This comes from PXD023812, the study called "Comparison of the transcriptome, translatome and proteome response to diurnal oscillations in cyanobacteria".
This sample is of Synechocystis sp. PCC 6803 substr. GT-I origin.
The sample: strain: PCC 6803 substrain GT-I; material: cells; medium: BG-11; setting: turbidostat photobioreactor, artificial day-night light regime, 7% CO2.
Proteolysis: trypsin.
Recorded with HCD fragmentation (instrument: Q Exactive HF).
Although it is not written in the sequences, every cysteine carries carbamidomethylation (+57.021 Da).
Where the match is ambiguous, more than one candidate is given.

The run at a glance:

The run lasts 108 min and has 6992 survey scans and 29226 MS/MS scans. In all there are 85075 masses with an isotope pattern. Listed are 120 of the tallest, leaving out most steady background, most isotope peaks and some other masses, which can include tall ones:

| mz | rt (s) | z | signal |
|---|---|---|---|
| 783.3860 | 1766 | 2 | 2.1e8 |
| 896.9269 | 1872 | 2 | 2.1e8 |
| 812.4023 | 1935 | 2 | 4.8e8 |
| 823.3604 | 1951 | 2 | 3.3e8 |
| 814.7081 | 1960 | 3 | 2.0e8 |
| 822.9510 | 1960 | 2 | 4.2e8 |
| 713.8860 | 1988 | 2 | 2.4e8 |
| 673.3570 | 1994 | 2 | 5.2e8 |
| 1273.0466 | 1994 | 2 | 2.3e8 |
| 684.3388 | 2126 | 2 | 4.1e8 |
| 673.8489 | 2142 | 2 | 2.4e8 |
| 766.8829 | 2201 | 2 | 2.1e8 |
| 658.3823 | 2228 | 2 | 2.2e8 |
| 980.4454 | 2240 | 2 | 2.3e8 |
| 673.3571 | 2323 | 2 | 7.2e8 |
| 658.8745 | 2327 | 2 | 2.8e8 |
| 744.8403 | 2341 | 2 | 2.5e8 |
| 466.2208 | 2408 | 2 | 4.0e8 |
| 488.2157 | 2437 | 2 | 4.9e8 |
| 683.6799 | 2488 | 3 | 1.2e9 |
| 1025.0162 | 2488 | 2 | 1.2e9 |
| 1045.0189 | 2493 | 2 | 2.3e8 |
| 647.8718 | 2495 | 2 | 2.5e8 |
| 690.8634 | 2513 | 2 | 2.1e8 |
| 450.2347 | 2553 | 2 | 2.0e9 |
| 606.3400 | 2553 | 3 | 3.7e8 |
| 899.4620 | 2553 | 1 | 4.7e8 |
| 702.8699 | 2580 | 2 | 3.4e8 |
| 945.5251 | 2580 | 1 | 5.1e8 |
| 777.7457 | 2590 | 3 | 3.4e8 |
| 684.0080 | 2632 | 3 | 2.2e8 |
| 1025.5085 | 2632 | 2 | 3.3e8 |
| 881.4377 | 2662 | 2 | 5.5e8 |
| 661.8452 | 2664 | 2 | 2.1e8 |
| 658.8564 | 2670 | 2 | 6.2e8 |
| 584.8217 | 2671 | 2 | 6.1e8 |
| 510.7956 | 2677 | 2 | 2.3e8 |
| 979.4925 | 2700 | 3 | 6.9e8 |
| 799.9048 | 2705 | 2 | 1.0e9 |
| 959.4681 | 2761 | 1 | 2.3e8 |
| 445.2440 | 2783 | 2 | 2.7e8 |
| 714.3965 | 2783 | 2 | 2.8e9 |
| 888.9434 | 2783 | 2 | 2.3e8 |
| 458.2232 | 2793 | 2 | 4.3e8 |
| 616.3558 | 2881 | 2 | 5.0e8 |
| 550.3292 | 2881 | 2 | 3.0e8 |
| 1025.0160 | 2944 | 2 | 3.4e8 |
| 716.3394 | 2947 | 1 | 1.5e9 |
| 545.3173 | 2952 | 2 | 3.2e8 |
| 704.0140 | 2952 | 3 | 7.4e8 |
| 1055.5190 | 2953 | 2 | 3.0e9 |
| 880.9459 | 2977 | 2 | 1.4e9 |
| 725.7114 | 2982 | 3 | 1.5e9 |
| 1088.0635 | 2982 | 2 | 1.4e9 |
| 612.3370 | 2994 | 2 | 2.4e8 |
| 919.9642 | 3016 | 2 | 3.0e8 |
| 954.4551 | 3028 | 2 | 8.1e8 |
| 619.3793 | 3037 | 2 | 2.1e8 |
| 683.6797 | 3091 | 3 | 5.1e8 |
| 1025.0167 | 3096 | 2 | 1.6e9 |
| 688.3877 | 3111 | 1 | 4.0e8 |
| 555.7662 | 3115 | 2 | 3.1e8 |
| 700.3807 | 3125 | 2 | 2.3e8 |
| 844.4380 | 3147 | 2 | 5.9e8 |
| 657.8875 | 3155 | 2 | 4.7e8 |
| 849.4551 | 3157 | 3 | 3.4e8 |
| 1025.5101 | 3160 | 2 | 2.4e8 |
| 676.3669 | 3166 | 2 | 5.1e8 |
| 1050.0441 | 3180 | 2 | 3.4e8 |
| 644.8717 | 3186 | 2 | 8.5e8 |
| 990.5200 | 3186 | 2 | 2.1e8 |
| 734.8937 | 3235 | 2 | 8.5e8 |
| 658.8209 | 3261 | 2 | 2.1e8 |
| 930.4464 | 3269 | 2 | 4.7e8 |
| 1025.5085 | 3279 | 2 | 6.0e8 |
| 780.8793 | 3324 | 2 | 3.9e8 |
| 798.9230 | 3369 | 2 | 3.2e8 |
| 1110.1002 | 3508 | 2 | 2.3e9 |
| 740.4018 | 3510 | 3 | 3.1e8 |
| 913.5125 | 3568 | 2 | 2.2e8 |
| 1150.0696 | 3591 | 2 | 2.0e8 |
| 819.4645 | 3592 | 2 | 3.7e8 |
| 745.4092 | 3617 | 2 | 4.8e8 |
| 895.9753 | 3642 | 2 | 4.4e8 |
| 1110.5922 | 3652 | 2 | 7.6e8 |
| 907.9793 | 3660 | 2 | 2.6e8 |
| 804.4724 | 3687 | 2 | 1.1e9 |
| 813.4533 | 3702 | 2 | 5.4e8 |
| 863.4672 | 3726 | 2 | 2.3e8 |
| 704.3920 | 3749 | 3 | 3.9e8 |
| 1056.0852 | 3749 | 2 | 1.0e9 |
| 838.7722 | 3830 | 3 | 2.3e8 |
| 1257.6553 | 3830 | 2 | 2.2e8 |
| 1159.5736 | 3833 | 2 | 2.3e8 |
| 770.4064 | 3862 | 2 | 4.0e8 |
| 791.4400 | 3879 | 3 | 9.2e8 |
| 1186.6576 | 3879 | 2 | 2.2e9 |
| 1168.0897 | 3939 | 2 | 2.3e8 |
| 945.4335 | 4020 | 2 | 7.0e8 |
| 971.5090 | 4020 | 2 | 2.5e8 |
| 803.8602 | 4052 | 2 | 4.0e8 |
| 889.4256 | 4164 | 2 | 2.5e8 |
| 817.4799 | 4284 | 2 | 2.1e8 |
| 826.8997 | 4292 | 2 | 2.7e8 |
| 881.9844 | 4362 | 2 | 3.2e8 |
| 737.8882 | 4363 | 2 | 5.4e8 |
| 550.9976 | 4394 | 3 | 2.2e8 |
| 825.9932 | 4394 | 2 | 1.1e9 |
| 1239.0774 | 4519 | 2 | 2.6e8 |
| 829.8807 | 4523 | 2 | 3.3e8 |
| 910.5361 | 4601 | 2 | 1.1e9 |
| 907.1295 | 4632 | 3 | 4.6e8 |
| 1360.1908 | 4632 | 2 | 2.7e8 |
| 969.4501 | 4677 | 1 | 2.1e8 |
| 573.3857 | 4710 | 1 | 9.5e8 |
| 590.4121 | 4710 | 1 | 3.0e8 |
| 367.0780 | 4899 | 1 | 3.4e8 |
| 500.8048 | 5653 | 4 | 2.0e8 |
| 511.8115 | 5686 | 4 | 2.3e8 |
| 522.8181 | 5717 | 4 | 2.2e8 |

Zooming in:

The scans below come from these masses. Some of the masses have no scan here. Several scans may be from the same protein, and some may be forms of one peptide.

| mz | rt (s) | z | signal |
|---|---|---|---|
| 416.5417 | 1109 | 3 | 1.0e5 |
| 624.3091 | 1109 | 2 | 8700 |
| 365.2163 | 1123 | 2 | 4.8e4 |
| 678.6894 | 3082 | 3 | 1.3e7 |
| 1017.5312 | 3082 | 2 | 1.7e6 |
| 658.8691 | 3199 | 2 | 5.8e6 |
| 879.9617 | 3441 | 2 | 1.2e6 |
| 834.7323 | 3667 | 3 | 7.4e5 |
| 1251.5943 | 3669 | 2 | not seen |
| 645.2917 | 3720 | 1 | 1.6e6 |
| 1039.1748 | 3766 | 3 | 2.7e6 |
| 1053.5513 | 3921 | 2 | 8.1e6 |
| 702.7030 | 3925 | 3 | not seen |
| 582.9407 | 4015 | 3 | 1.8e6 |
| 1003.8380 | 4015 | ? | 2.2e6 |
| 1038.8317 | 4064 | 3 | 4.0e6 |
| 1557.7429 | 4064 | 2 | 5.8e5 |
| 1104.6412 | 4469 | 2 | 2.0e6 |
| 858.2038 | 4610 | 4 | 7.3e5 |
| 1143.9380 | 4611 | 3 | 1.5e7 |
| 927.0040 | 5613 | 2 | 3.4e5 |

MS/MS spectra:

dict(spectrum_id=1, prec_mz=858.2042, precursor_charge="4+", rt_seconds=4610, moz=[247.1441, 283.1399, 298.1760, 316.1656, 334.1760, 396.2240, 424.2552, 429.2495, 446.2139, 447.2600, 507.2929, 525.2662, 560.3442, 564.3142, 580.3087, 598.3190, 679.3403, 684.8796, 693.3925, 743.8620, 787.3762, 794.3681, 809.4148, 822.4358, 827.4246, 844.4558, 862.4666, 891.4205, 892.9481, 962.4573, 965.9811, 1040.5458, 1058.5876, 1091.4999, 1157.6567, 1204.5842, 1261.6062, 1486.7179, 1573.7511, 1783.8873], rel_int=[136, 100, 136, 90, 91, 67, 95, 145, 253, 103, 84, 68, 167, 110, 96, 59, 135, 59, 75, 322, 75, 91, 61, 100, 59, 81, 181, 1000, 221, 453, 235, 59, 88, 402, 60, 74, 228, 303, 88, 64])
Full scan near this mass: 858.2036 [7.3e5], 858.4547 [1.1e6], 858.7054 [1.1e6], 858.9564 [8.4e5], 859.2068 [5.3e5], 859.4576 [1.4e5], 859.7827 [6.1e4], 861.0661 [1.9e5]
Peak annotations: 891.4205 -> y7, 962.4573 -> y8, 1091.4999 -> y9, 743.8620 -> y13++, 1486.7179 -> y13, 446.2139 -> y7++, 965.9811 -> y17++, 1261.6062 -> y11, 862.4666 -> b8, 560.3442 -> b5, 429.2495 -> b4-H2O, 298.1760 -> int PLS, 247.1441 -> b2, 679.3403 -> y5, 564.3142 -> y4, 447.2600 -> b4, 283.1399 -> int PQG, 580.3087 -> int PLSPQG, 424.2552 -> int QPVV, 334.1760 -> b3, 794.3681 -> y6, 316.1656 -> b3-H2O, 1058.5876 -> b10, 1573.7511 -> y14, 844.4558 -> b8-H2O, 787.3762 -> y14++, 1204.5842 -> y10, 525.2662 -> int PQGLE, 396.2240 -> int PQGL, 1783.8873 -> y16, 1157.6567 -> b11
Likeliest peptide: FVSLISSQPVVQTLFPLSPQGLEAPDDEIFR
Probability correct: 0.99
Protein: ATP synthase gamma chain (atpG, P17253)

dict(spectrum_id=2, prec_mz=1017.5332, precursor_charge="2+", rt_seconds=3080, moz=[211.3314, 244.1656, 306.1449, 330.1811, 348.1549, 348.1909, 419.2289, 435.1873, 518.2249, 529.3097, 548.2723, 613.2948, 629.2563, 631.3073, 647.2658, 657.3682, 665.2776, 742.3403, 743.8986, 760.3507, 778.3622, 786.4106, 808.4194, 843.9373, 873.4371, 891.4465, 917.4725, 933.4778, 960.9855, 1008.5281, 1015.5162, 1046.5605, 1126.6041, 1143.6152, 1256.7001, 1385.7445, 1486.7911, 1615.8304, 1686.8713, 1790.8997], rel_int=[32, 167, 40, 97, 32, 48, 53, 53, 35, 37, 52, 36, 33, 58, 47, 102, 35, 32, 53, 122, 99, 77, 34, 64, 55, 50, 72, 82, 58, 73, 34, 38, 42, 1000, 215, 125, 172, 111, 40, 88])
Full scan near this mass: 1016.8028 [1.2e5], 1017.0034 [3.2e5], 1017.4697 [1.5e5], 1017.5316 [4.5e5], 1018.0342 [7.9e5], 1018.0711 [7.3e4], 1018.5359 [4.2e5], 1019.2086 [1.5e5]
Peak annotations: 1143.6152 -> y9, 1256.7001 -> y10, 1486.7911 -> y12, 244.1656 -> y2, 1385.7445 -> y11, 760.3507 -> b7-H2O, 1615.8304 -> y13, 657.3682 -> y5, 778.3622 -> b7, 330.1811 -> b3-H2O, 1790.8997 -> b15, 933.4778 -> y7, 786.4106 -> y6, 1008.5281 -> p-H2O++, 917.4725 -> y15++, 843.9373 -> y14++, 960.9855 -> y16++, 631.3073 -> b6-H2O, 873.4371 -> b8-H2O, 743.8986 -> y12++, 435.1873 -> int SFAE, 419.2289 -> b4, 548.2723 -> b5, 891.4465 -> b8, 348.1909 -> b3, 306.1449 -> int SFA, 1686.8713 -> y14, 1046.5605 -> y8, 529.3097 -> y4, 808.4194 -> y13++, 348.1549 -> int FAE
Likeliest peptide: LSFAETELPLFEQREPK
Probability correct: 0.99
Protein: ATP synthase gamma chain (atpG, P17253)

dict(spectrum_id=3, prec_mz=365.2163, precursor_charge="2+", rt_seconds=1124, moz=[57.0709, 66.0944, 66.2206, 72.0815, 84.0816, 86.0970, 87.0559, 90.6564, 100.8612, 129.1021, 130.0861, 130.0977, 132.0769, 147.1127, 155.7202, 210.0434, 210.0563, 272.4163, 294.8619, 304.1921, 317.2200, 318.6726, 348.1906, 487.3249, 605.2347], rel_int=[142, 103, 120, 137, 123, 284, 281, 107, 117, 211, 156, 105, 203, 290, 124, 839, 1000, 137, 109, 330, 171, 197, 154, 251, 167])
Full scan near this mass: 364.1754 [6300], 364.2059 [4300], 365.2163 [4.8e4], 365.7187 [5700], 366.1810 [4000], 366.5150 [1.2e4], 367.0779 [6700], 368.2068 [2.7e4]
Peak annotations: 147.1127 -> y1, 86.0970 -> imm(L/I), 87.0559 -> a1, 487.3249 -> y5, 129.1021 -> y1-H2O, 317.2200 -> y3, 130.0861 -> y1-NH3, 72.0815 -> imm(V), 84.0816 -> imm(K-NH3)
Likeliest peptide: NQGIAVK
Probability correct: 0.90
Protein: ATP synthase gamma chain (atpG, P17253)

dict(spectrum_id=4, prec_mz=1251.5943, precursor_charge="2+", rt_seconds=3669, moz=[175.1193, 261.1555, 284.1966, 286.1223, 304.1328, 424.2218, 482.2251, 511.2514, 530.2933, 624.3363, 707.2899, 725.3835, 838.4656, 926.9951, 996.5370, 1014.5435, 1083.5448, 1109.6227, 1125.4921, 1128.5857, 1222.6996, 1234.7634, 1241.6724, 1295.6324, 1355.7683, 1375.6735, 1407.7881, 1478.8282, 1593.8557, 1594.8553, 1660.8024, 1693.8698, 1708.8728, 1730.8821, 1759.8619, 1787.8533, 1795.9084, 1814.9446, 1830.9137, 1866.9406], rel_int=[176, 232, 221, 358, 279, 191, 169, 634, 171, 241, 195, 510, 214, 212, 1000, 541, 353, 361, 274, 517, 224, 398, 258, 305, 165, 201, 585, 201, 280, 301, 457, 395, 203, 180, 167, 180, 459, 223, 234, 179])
Peak annotations: 996.5370 -> y9, 511.2514 -> y4, 1407.7881 -> y13, 725.3835 -> y6, 1795.9084 -> y17, 1109.6227 -> y10, 286.1223 -> b3-H2O, 1594.8553 -> y15 isotope, 1593.8557 -> y15, 304.1328 -> b3, 624.3363 -> y5, 261.1555 -> y2, 1222.6996 -> y11, 284.1966 -> int LIG, 838.4656 -> y7, 1708.8728 -> y16, 1478.8282 -> y14, 707.2899 -> b7, 424.2218 -> y3, 1866.9406 -> y18
Likeliest peptide: MTAMSNASDN(+0.98)AGQLIGTLTLSYNK
Probability correct: 0.99
Protein: ATP synthase gamma chain (atpG, P17253)

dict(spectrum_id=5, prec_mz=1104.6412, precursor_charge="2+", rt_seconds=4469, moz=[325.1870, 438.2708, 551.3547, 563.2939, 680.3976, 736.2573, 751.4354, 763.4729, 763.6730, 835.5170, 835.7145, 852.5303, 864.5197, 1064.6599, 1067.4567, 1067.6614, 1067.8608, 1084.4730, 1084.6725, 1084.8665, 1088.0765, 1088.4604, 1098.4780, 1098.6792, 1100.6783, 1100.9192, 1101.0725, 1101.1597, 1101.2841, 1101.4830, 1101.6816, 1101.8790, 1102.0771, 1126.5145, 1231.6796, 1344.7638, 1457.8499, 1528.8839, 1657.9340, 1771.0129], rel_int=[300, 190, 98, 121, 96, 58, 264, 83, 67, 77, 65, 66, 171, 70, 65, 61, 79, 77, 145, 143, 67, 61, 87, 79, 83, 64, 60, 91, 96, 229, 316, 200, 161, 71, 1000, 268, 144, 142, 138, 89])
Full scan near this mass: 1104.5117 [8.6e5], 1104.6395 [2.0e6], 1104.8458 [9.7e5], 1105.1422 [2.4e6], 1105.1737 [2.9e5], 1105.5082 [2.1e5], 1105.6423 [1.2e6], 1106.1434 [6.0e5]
Peak annotations: 1231.6796 -> y10, 325.1870 -> b3, 1344.7638 -> y11, 751.4354 -> b7, 438.2708 -> b4, 864.5197 -> b8, 1457.8499 -> y12, 1528.8839 -> y13, 1657.9340 -> y14, 551.3547 -> b5, 680.3976 -> b6, 1771.0129 -> y15
Likeliest peptide: PVQILEALLPLYNTNQLLR
Probability correct: 0.90
Protein: ATP synthase gamma chain (atpG, P17253)

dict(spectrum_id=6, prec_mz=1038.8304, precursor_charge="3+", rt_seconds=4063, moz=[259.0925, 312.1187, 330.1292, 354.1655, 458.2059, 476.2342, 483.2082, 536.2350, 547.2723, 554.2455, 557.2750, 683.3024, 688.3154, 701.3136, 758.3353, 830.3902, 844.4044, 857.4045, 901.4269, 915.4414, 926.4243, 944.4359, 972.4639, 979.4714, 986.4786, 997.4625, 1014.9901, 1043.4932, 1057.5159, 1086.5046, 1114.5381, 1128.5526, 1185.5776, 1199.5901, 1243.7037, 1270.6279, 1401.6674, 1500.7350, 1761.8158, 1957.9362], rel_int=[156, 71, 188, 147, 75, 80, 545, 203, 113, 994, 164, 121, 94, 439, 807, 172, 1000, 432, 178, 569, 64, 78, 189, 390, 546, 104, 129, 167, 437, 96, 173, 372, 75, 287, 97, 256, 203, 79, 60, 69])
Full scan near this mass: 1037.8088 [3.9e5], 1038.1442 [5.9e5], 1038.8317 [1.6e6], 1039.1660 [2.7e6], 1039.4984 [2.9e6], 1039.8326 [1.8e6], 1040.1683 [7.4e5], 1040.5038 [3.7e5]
Peak annotations: 844.4044 -> y8, 554.2455 -> b5, 758.3353 -> b7, 915.4414 -> y9, 986.4786 -> y10, 483.2082 -> b4, 701.3136 -> b6, 1057.5159 -> y11, 857.4045 -> b8, 979.4714 -> y21++, 1128.5526 -> y12, 1199.5901 -> y13, 1270.6279 -> y14, 1401.6674 -> y15, 536.2350 -> b5-H2O, 330.1292 -> int EEA, 557.2750 -> int PVGGM(+15.99)V, 259.0925 -> int EE, 354.1655 -> b3, 1014.9901 -> y22++, 683.3024 -> b6-H2O, 547.2723 -> y5, 997.4625 -> b10-H2O, 1086.5046 -> b11, 476.2342 -> y4, 1500.7350 -> y16, 944.4359 -> b9, 458.2059 -> int PVGGM(+15.99), 312.1187 -> int EEA-H2O, 1957.9362 -> y21, 926.4243 -> b9-H2O, 1761.8158 -> y19
Likeliest peptide: (-17.03)-QIEEAFGVSAAAPVGGM(+15.99)VMAAAAAAPAEAAEEK
Probability correct: 0.98
Protein: Large ribosomal subunit protein bL12 (rplL, P23349)

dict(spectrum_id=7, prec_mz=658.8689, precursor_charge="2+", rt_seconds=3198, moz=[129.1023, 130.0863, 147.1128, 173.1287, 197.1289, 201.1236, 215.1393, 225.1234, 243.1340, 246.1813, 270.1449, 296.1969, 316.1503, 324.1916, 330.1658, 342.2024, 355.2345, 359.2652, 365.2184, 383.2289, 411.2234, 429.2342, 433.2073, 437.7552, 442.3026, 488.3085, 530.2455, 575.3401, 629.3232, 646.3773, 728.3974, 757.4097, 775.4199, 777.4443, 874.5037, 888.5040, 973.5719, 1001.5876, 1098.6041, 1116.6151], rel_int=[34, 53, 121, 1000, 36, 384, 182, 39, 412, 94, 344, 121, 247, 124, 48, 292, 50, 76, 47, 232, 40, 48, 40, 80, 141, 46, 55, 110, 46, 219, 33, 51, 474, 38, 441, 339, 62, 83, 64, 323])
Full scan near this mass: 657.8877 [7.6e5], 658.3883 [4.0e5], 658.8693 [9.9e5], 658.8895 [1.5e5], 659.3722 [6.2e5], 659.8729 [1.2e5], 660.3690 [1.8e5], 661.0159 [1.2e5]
Peak annotations: 173.1287 -> a2, 775.4199 -> y7, 243.1340 -> int LE, 201.1236 -> b2, 888.5040 -> y8, 1116.6151 -> y10, 342.2024 -> int LS(+27.99)L, 316.1503 -> b3, 646.3773 -> y6, 215.1393 -> int LE-CO, 324.1916 -> int LS(+27.99)L-H2O, 147.1128 -> y1, 575.3401 -> y5, 246.1813 -> y2, 1001.5876 -> y9, 359.2652 -> y3, 1098.6041 -> y10-H2O, 130.0863 -> y1-NH3, 757.4097 -> y7-H2O, 330.1658 -> int SEL, 429.2342 -> b4, 488.3085 -> y4, 411.2234 -> b4-H2O, 225.1234 -> int LE-H2O, 129.1023 -> y1-H2O
Likeliest peptide: SLS(+27.99)LLEASELVK
Probability correct: 0.90
Protein: Large ribosomal subunit protein bL12 (rplL, P23349)

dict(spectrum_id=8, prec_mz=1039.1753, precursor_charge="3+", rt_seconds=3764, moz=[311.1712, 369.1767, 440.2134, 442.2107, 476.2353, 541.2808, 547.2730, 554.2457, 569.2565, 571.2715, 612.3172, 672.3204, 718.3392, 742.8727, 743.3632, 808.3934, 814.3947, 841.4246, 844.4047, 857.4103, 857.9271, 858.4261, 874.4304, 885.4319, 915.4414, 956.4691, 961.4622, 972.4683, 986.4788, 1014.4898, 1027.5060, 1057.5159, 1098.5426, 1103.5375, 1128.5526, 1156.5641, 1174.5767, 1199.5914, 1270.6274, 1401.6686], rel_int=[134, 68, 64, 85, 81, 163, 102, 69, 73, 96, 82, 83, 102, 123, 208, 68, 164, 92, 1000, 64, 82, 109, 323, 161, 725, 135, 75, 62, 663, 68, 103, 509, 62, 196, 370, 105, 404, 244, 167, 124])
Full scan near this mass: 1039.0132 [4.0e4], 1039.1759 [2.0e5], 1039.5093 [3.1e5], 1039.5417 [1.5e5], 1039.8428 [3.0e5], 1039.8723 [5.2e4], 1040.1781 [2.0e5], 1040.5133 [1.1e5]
Against scan 6, the neutral mass is about 1.03 Da heavier. Recurring here: scan 6's y8, y9, y10, y11, y12, y13, y14 and y15.
Peak annotations: 844.4047 -> y8, 915.4414 -> y9, 986.4788 -> y10, 1057.5159 -> y11, 1174.5767 -> b12, 1128.5526 -> y12, 874.4304 -> b8, 1199.5914 -> y13, 1103.5375 -> b11, 1270.6274 -> y14, 541.2808 -> int PVGGMV, 311.1712 -> int AAAP, 1401.6686 -> y15, 1156.5641 -> b12-H2O, 547.2730 -> y5, 718.3392 -> b6, 571.2715 -> b5, 442.2107 -> int PVGGM, 476.2353 -> y4, 961.4622 -> b9, 569.2565 -> int PAEAAE, 554.2457 -> b5-NH3, 1014.4898 -> b10-H2O, 369.1767 -> int APAE, 857.4103 -> b8-NH3, 440.2134 -> int PAEAA
Likeliest peptide: QIEEAFGVSAAAPVGGMVMAAAAAAPAEAAEEK
Probability correct: 0.99
Protein: Large ribosomal subunit protein bL12 (rplL, P23349)

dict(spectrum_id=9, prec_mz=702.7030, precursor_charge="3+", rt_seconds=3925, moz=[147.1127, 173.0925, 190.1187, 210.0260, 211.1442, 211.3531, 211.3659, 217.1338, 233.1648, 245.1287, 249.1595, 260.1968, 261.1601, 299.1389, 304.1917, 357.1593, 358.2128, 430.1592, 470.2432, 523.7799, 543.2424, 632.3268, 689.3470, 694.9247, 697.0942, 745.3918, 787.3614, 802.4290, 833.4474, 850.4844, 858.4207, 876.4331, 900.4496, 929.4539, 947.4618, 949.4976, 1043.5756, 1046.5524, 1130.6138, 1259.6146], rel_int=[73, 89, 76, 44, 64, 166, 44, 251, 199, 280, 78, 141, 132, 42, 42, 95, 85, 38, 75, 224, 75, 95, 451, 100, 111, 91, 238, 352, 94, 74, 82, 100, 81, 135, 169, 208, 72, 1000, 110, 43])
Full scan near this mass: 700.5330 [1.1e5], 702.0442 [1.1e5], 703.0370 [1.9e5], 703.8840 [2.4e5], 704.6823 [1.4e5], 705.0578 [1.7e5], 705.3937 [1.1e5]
Peak annotations: 1046.5524 -> y10, 689.3470 -> y7, 802.4290 -> y8, 245.1287 -> int PF, 217.1338 -> int PF-CO, 523.7799 -> y10++, 949.4976 -> y9, 233.1648 -> a2, 947.4618 -> b10, 260.1968 -> y2, 929.4539 -> b10-H2O, 261.1601 -> b2, 876.4331 -> b9, 357.1593 -> int PGMA, 632.3268 -> y6, 745.3918 -> b8, 173.0925 -> int TA, 358.2128 -> int IPF, 858.4207 -> b9-H2O, 470.2432 -> int PGMAI, 147.1127 -> y1, 211.1442 -> int IP
Likeliest peptide: FLTAASPGMAIPFLGGAEDIK
Probability correct: 0.99
Protein: Hydroperoxy fatty acid reductase gpx1 (gpx1, P74250)

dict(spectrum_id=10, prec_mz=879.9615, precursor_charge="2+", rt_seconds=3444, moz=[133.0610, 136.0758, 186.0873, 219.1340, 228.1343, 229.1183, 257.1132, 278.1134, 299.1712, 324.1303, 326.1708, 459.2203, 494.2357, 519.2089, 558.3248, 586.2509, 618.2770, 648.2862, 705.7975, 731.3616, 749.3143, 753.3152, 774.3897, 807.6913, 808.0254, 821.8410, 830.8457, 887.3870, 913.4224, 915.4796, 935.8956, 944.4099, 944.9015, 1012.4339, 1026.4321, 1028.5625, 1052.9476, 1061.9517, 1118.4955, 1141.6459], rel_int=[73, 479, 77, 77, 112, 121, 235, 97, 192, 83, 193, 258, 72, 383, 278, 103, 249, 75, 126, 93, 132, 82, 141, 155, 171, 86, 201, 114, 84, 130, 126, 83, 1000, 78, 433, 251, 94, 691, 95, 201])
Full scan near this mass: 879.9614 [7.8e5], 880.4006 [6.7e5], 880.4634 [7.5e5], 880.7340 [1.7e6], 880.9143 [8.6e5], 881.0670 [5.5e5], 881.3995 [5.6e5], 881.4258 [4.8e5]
Peak annotations: 519.2089 -> b4, 558.3248 -> y5, 1028.5625 -> y9, 618.2770 -> b5, 257.1132 -> b2, 1141.6459 -> y10, 326.1708 -> int EVP, 915.4796 -> y8, 229.1183 -> a2, 731.3616 -> b6
Likeliest peptide: (+26.02)-TEFDVILEEVPADKK
Probability correct: 0.40
Alternative assignments: anything else (0.60)
Protein: Large ribosomal subunit protein bL12 (rplL, P23349), if the peptide is right

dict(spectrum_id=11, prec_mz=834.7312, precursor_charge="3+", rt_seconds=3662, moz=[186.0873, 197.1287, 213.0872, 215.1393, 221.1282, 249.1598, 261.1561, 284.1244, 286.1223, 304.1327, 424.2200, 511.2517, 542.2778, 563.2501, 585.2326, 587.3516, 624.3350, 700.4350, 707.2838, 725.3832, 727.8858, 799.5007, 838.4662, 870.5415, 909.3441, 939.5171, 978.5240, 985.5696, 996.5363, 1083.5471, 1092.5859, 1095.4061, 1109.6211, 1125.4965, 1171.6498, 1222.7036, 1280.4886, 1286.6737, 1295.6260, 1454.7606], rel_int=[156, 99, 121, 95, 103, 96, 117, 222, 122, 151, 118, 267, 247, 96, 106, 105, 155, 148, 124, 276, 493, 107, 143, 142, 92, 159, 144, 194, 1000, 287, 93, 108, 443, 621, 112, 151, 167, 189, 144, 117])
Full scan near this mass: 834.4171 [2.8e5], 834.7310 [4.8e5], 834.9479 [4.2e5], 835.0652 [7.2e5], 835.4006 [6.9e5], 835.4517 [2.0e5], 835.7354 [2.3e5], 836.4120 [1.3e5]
Same neutral mass as scan 4, at another charge and at about the same time. Shared peaks include that scan's y3, y4, y5, y6, y7, y9, y10 and y11.
Peak annotations: 996.5363 -> y9, 1109.6211 -> y10, 725.3832 -> y6, 511.2517 -> y4, 1280.4886 -> b13, 939.5171 -> y8, 186.0873 -> int NA, 624.3350 -> y5, 304.1327 -> b3, 1222.7036 -> y11, 978.5240 -> y9-H2O, 838.4662 -> y7, 707.2838 -> b7, 286.1223 -> b3-H2O, 424.2200 -> y3, 261.1561 -> y2, 1095.4061 -> b11, 197.1287 -> int TL-H2O, 215.1393 -> int TL, 1092.5859 -> y10-NH3, 909.3441 -> b9
Likeliest peptide: MTAMSNASDN(+0.98)AGQLIGTLTLSYNK
Probability correct: 0.95
Protein: ATP synthase gamma chain (atpG, P17253)

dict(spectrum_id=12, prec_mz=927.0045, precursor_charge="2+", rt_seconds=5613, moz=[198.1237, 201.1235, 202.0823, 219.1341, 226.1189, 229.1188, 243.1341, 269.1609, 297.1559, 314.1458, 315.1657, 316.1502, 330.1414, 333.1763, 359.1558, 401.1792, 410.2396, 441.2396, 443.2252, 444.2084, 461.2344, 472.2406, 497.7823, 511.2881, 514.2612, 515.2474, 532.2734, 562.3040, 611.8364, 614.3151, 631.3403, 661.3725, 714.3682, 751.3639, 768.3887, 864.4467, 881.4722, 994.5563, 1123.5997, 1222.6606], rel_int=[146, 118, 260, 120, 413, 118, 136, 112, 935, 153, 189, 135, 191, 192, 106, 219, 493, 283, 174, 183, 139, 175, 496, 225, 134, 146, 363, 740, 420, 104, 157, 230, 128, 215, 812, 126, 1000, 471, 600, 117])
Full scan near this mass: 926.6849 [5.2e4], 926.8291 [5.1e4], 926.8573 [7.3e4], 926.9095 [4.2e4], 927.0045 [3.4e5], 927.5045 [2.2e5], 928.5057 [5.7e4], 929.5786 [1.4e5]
Peak annotations: 881.4722 -> b8, 297.1559 -> b3, 768.3887 -> b7, 1123.5997 -> b10, 410.2396 -> b4, 994.5563 -> b9, 226.1189 -> b2, 532.2734 -> y6, 202.0823 -> int NS, 511.2881 -> b5, 751.3639 -> b7-NH3, 333.1763 -> y3, 330.1414 -> int GANS, 315.1657 -> y3-H2O, 444.2084 -> y5-NH3, 472.2406 -> int ITQE, 443.2252 -> y5-H2O, 631.3403 -> y7, 314.1458 -> int AGAN, 515.2474 -> y6-NH3, 198.1237 -> a2, 461.2344 -> y5, 243.1341 -> int EL, 316.1502 -> y3-NH3, 514.2612 -> y6-H2O, 864.4467 -> b8-NH3, 219.1341 -> y2, 201.1235 -> y2-H2O, 229.1188 -> int EV, 1222.6606 -> b11, 269.1609 -> a3, 359.1558 -> int TQE, 614.3151 -> y7-NH3
Likeliest peptide: (+26.02)-QAAITQELLEVVAGANSL
Probability correct: 0.85
Alternative assignments: anything else (0.15)
Protein: ATP synthase gamma chain (atpG, P17253)

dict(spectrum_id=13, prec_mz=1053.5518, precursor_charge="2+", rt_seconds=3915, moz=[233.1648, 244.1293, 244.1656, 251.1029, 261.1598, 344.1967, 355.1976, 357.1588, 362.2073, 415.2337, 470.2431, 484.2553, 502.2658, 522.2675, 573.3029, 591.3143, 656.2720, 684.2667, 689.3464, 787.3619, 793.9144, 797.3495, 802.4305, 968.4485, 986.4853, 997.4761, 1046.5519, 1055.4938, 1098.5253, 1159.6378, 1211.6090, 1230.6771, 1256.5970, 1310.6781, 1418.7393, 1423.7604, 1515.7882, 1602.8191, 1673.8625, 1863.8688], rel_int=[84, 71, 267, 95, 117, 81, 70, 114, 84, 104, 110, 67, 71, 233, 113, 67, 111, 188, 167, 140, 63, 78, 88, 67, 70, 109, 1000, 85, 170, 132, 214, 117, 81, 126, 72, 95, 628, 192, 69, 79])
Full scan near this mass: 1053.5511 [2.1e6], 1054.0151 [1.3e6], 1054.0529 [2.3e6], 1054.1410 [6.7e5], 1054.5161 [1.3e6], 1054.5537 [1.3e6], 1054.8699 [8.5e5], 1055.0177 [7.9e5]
Same neutral mass as scan 9, in a different charge state and at about the same time. The peaks in common include that scan's b2, y7, y8 and y10.
Peak annotations: 1046.5519 -> y10, 1515.7882 -> y15, 689.3464 -> y7, 1159.6378 -> y11, 1230.6771 -> y12, 261.1598 -> b2, 357.1588 -> int PGMA, 573.3029 -> b6-H2O, 470.2431 -> int PGMAI, 415.2337 -> b4-H2O, 802.4305 -> y8, 362.2073 -> b3, 233.1648 -> a2, 344.1967 -> b3-H2O, 1418.7393 -> y14, 244.1293 -> int TAA, 1673.8625 -> y17, 591.3143 -> b6
Likeliest peptide: FLTAASPGMAIPFLGGAEDIK
Probability correct: 0.99
Protein: Hydroperoxy fatty acid reductase gpx1 (gpx1, P74250)

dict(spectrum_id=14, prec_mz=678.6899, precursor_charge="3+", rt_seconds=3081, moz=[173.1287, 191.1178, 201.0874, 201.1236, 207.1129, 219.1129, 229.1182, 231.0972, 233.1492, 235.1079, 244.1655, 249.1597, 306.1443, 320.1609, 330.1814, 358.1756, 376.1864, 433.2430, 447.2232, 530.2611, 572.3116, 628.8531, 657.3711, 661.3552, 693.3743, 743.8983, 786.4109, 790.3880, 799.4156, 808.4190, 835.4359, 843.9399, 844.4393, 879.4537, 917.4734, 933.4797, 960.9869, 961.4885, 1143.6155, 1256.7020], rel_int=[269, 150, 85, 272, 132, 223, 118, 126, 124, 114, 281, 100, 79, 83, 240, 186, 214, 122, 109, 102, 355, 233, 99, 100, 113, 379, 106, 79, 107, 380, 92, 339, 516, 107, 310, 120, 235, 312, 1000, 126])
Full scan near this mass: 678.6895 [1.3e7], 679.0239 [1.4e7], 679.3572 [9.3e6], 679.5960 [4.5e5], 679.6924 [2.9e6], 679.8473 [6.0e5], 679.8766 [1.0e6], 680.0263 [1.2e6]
The same neutral mass as scan 2, at another charge and at about the same time. Shared peaks include that scan's y7, y9, y10, y12++, y13++, y14++, y15++ and y16++.
Peak annotations: 1143.6155 -> y9, 844.4393 -> y14++ isotope, 808.4190 -> y13++, 743.8983 -> y12++, 572.3116 -> y9++, 843.9399 -> y14++, 961.4885 -> y16++ isotope, 917.4734 -> y15++, 244.1655 -> y2, 201.1236 -> b2, 173.1287 -> a2, 330.1814 -> b3-H2O, 960.9869 -> y16++, 628.8531 -> y10++, 219.1129 -> int FA, 191.1178 -> int FA-CO, 207.1129 -> int SF-CO, 1256.7020 -> y10, 231.0972 -> int ET, 933.4797 -> y7, 235.1079 -> int SF, 693.3743 -> y11++, 799.4156 -> y13-H2O++, 786.4109 -> y6, 530.2611 -> b5-H2O, 657.3711 -> y5, 201.0874 -> int AE, 306.1443 -> int SFA
Likeliest peptide: LSFAETELPLFEQREPK
Probability correct: 0.99
Protein: ATP synthase gamma chain (atpG, P17253)

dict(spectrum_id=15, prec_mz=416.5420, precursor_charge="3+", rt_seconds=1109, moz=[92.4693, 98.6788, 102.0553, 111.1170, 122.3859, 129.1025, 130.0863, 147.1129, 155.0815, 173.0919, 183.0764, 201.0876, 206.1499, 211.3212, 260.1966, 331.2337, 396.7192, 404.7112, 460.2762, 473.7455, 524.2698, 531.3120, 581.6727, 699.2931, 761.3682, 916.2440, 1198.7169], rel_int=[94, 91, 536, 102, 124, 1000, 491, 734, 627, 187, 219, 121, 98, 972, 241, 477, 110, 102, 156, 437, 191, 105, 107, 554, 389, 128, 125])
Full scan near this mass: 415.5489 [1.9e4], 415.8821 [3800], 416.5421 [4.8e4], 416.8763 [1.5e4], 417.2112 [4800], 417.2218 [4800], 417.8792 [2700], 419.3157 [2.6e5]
Peak annotations: 129.1025 -> y1-H2O, 147.1129 -> y1, 699.2931 -> b7-H2O, 102.0553 -> a1, 130.0863 -> y1-NH3, 331.2337 -> y3, 473.7455 -> y9++, 761.3682 -> y7, 260.1966 -> y2, 183.0764 -> b2-H2O, 524.2698 -> y10++, 173.0919 -> a2, 460.2762 -> y4, 201.0876 -> b2, 531.3120 -> y5
Likeliest peptide: EATGKDDAEAIK
Probability correct: 0.99
Protein: Large ribosomal subunit protein bL12 (rplL, P23349)

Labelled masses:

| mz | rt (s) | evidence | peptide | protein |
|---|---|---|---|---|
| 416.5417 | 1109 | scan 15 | EATGKDDAEAIK | rplL |
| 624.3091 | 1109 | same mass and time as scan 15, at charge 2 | EATGKDDAEAIK | rplL |
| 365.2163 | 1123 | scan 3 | NQGIAVK | atpG |
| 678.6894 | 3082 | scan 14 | LSFAETELPLFEQREPK | atpG |
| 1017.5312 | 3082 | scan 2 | LSFAETELPLFEQREPK | atpG |
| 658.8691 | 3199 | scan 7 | SLS(+27.99)LLEASELVK | rplL |
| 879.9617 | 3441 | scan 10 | (+26.02)-TEFDVILEEVPADKK (only a guess) | rplL, if the peptide is right |
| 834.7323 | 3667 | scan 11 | MTAMSNASDN(+0.98)AGQLIGTLTLSYNK | atpG |
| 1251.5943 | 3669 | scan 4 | MTAMSNASDN(+0.98)AGQLIGTLTLSYNK | atpG |
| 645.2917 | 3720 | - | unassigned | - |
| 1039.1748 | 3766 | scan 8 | QIEEAFGVSAAAPVGGMVMAAAAAAPAEAAEEK | rplL |
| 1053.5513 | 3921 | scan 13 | FLTAASPGMAIPFLGGAEDIK | gpx1 |
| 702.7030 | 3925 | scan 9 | FLTAASPGMAIPFLGGAEDIK | gpx1 |
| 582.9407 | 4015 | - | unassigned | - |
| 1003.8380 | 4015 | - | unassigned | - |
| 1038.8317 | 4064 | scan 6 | (-17.03)-QIEEAFGVSAAAPVGGM(+15.99)VMAAAAAAPAEAAEEK | rplL |
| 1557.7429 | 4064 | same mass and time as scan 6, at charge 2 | (-17.03)-QIEEAFGVSAAAPVGGM(+15.99)VMAAAAAAPAEAAEEK | rplL |
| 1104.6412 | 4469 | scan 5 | PVQILEALLPLYNTNQLLR | atpG |
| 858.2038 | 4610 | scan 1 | FVSLISSQPVVQTLFPLSPQGLEAPDDEIFR | atpG |
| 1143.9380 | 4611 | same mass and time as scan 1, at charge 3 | FVSLISSQPVVQTLFPLSPQGLEAPDDEIFR | atpG |
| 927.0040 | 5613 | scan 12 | (+26.02)-QAAITQELLEVVAGANSL | atpG |

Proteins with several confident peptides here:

- Scans 1, 2, 3, 4, 5, 11, 12 and 14: 6 peptides of ATP synthase gamma chain (atpG, P17253). These scans cover residues 60-76, 110-116, 177-207, 239-257, 271-294 and 297-314 of its 314 residues.
- Scans 6, 7, 8 and 15: 3 peptides of Large ribosomal subunit protein bL12 (rplL, P23349). These scans cover residues 14-58 and 104-115 of its 128 residues. Scan 10 may belong here too.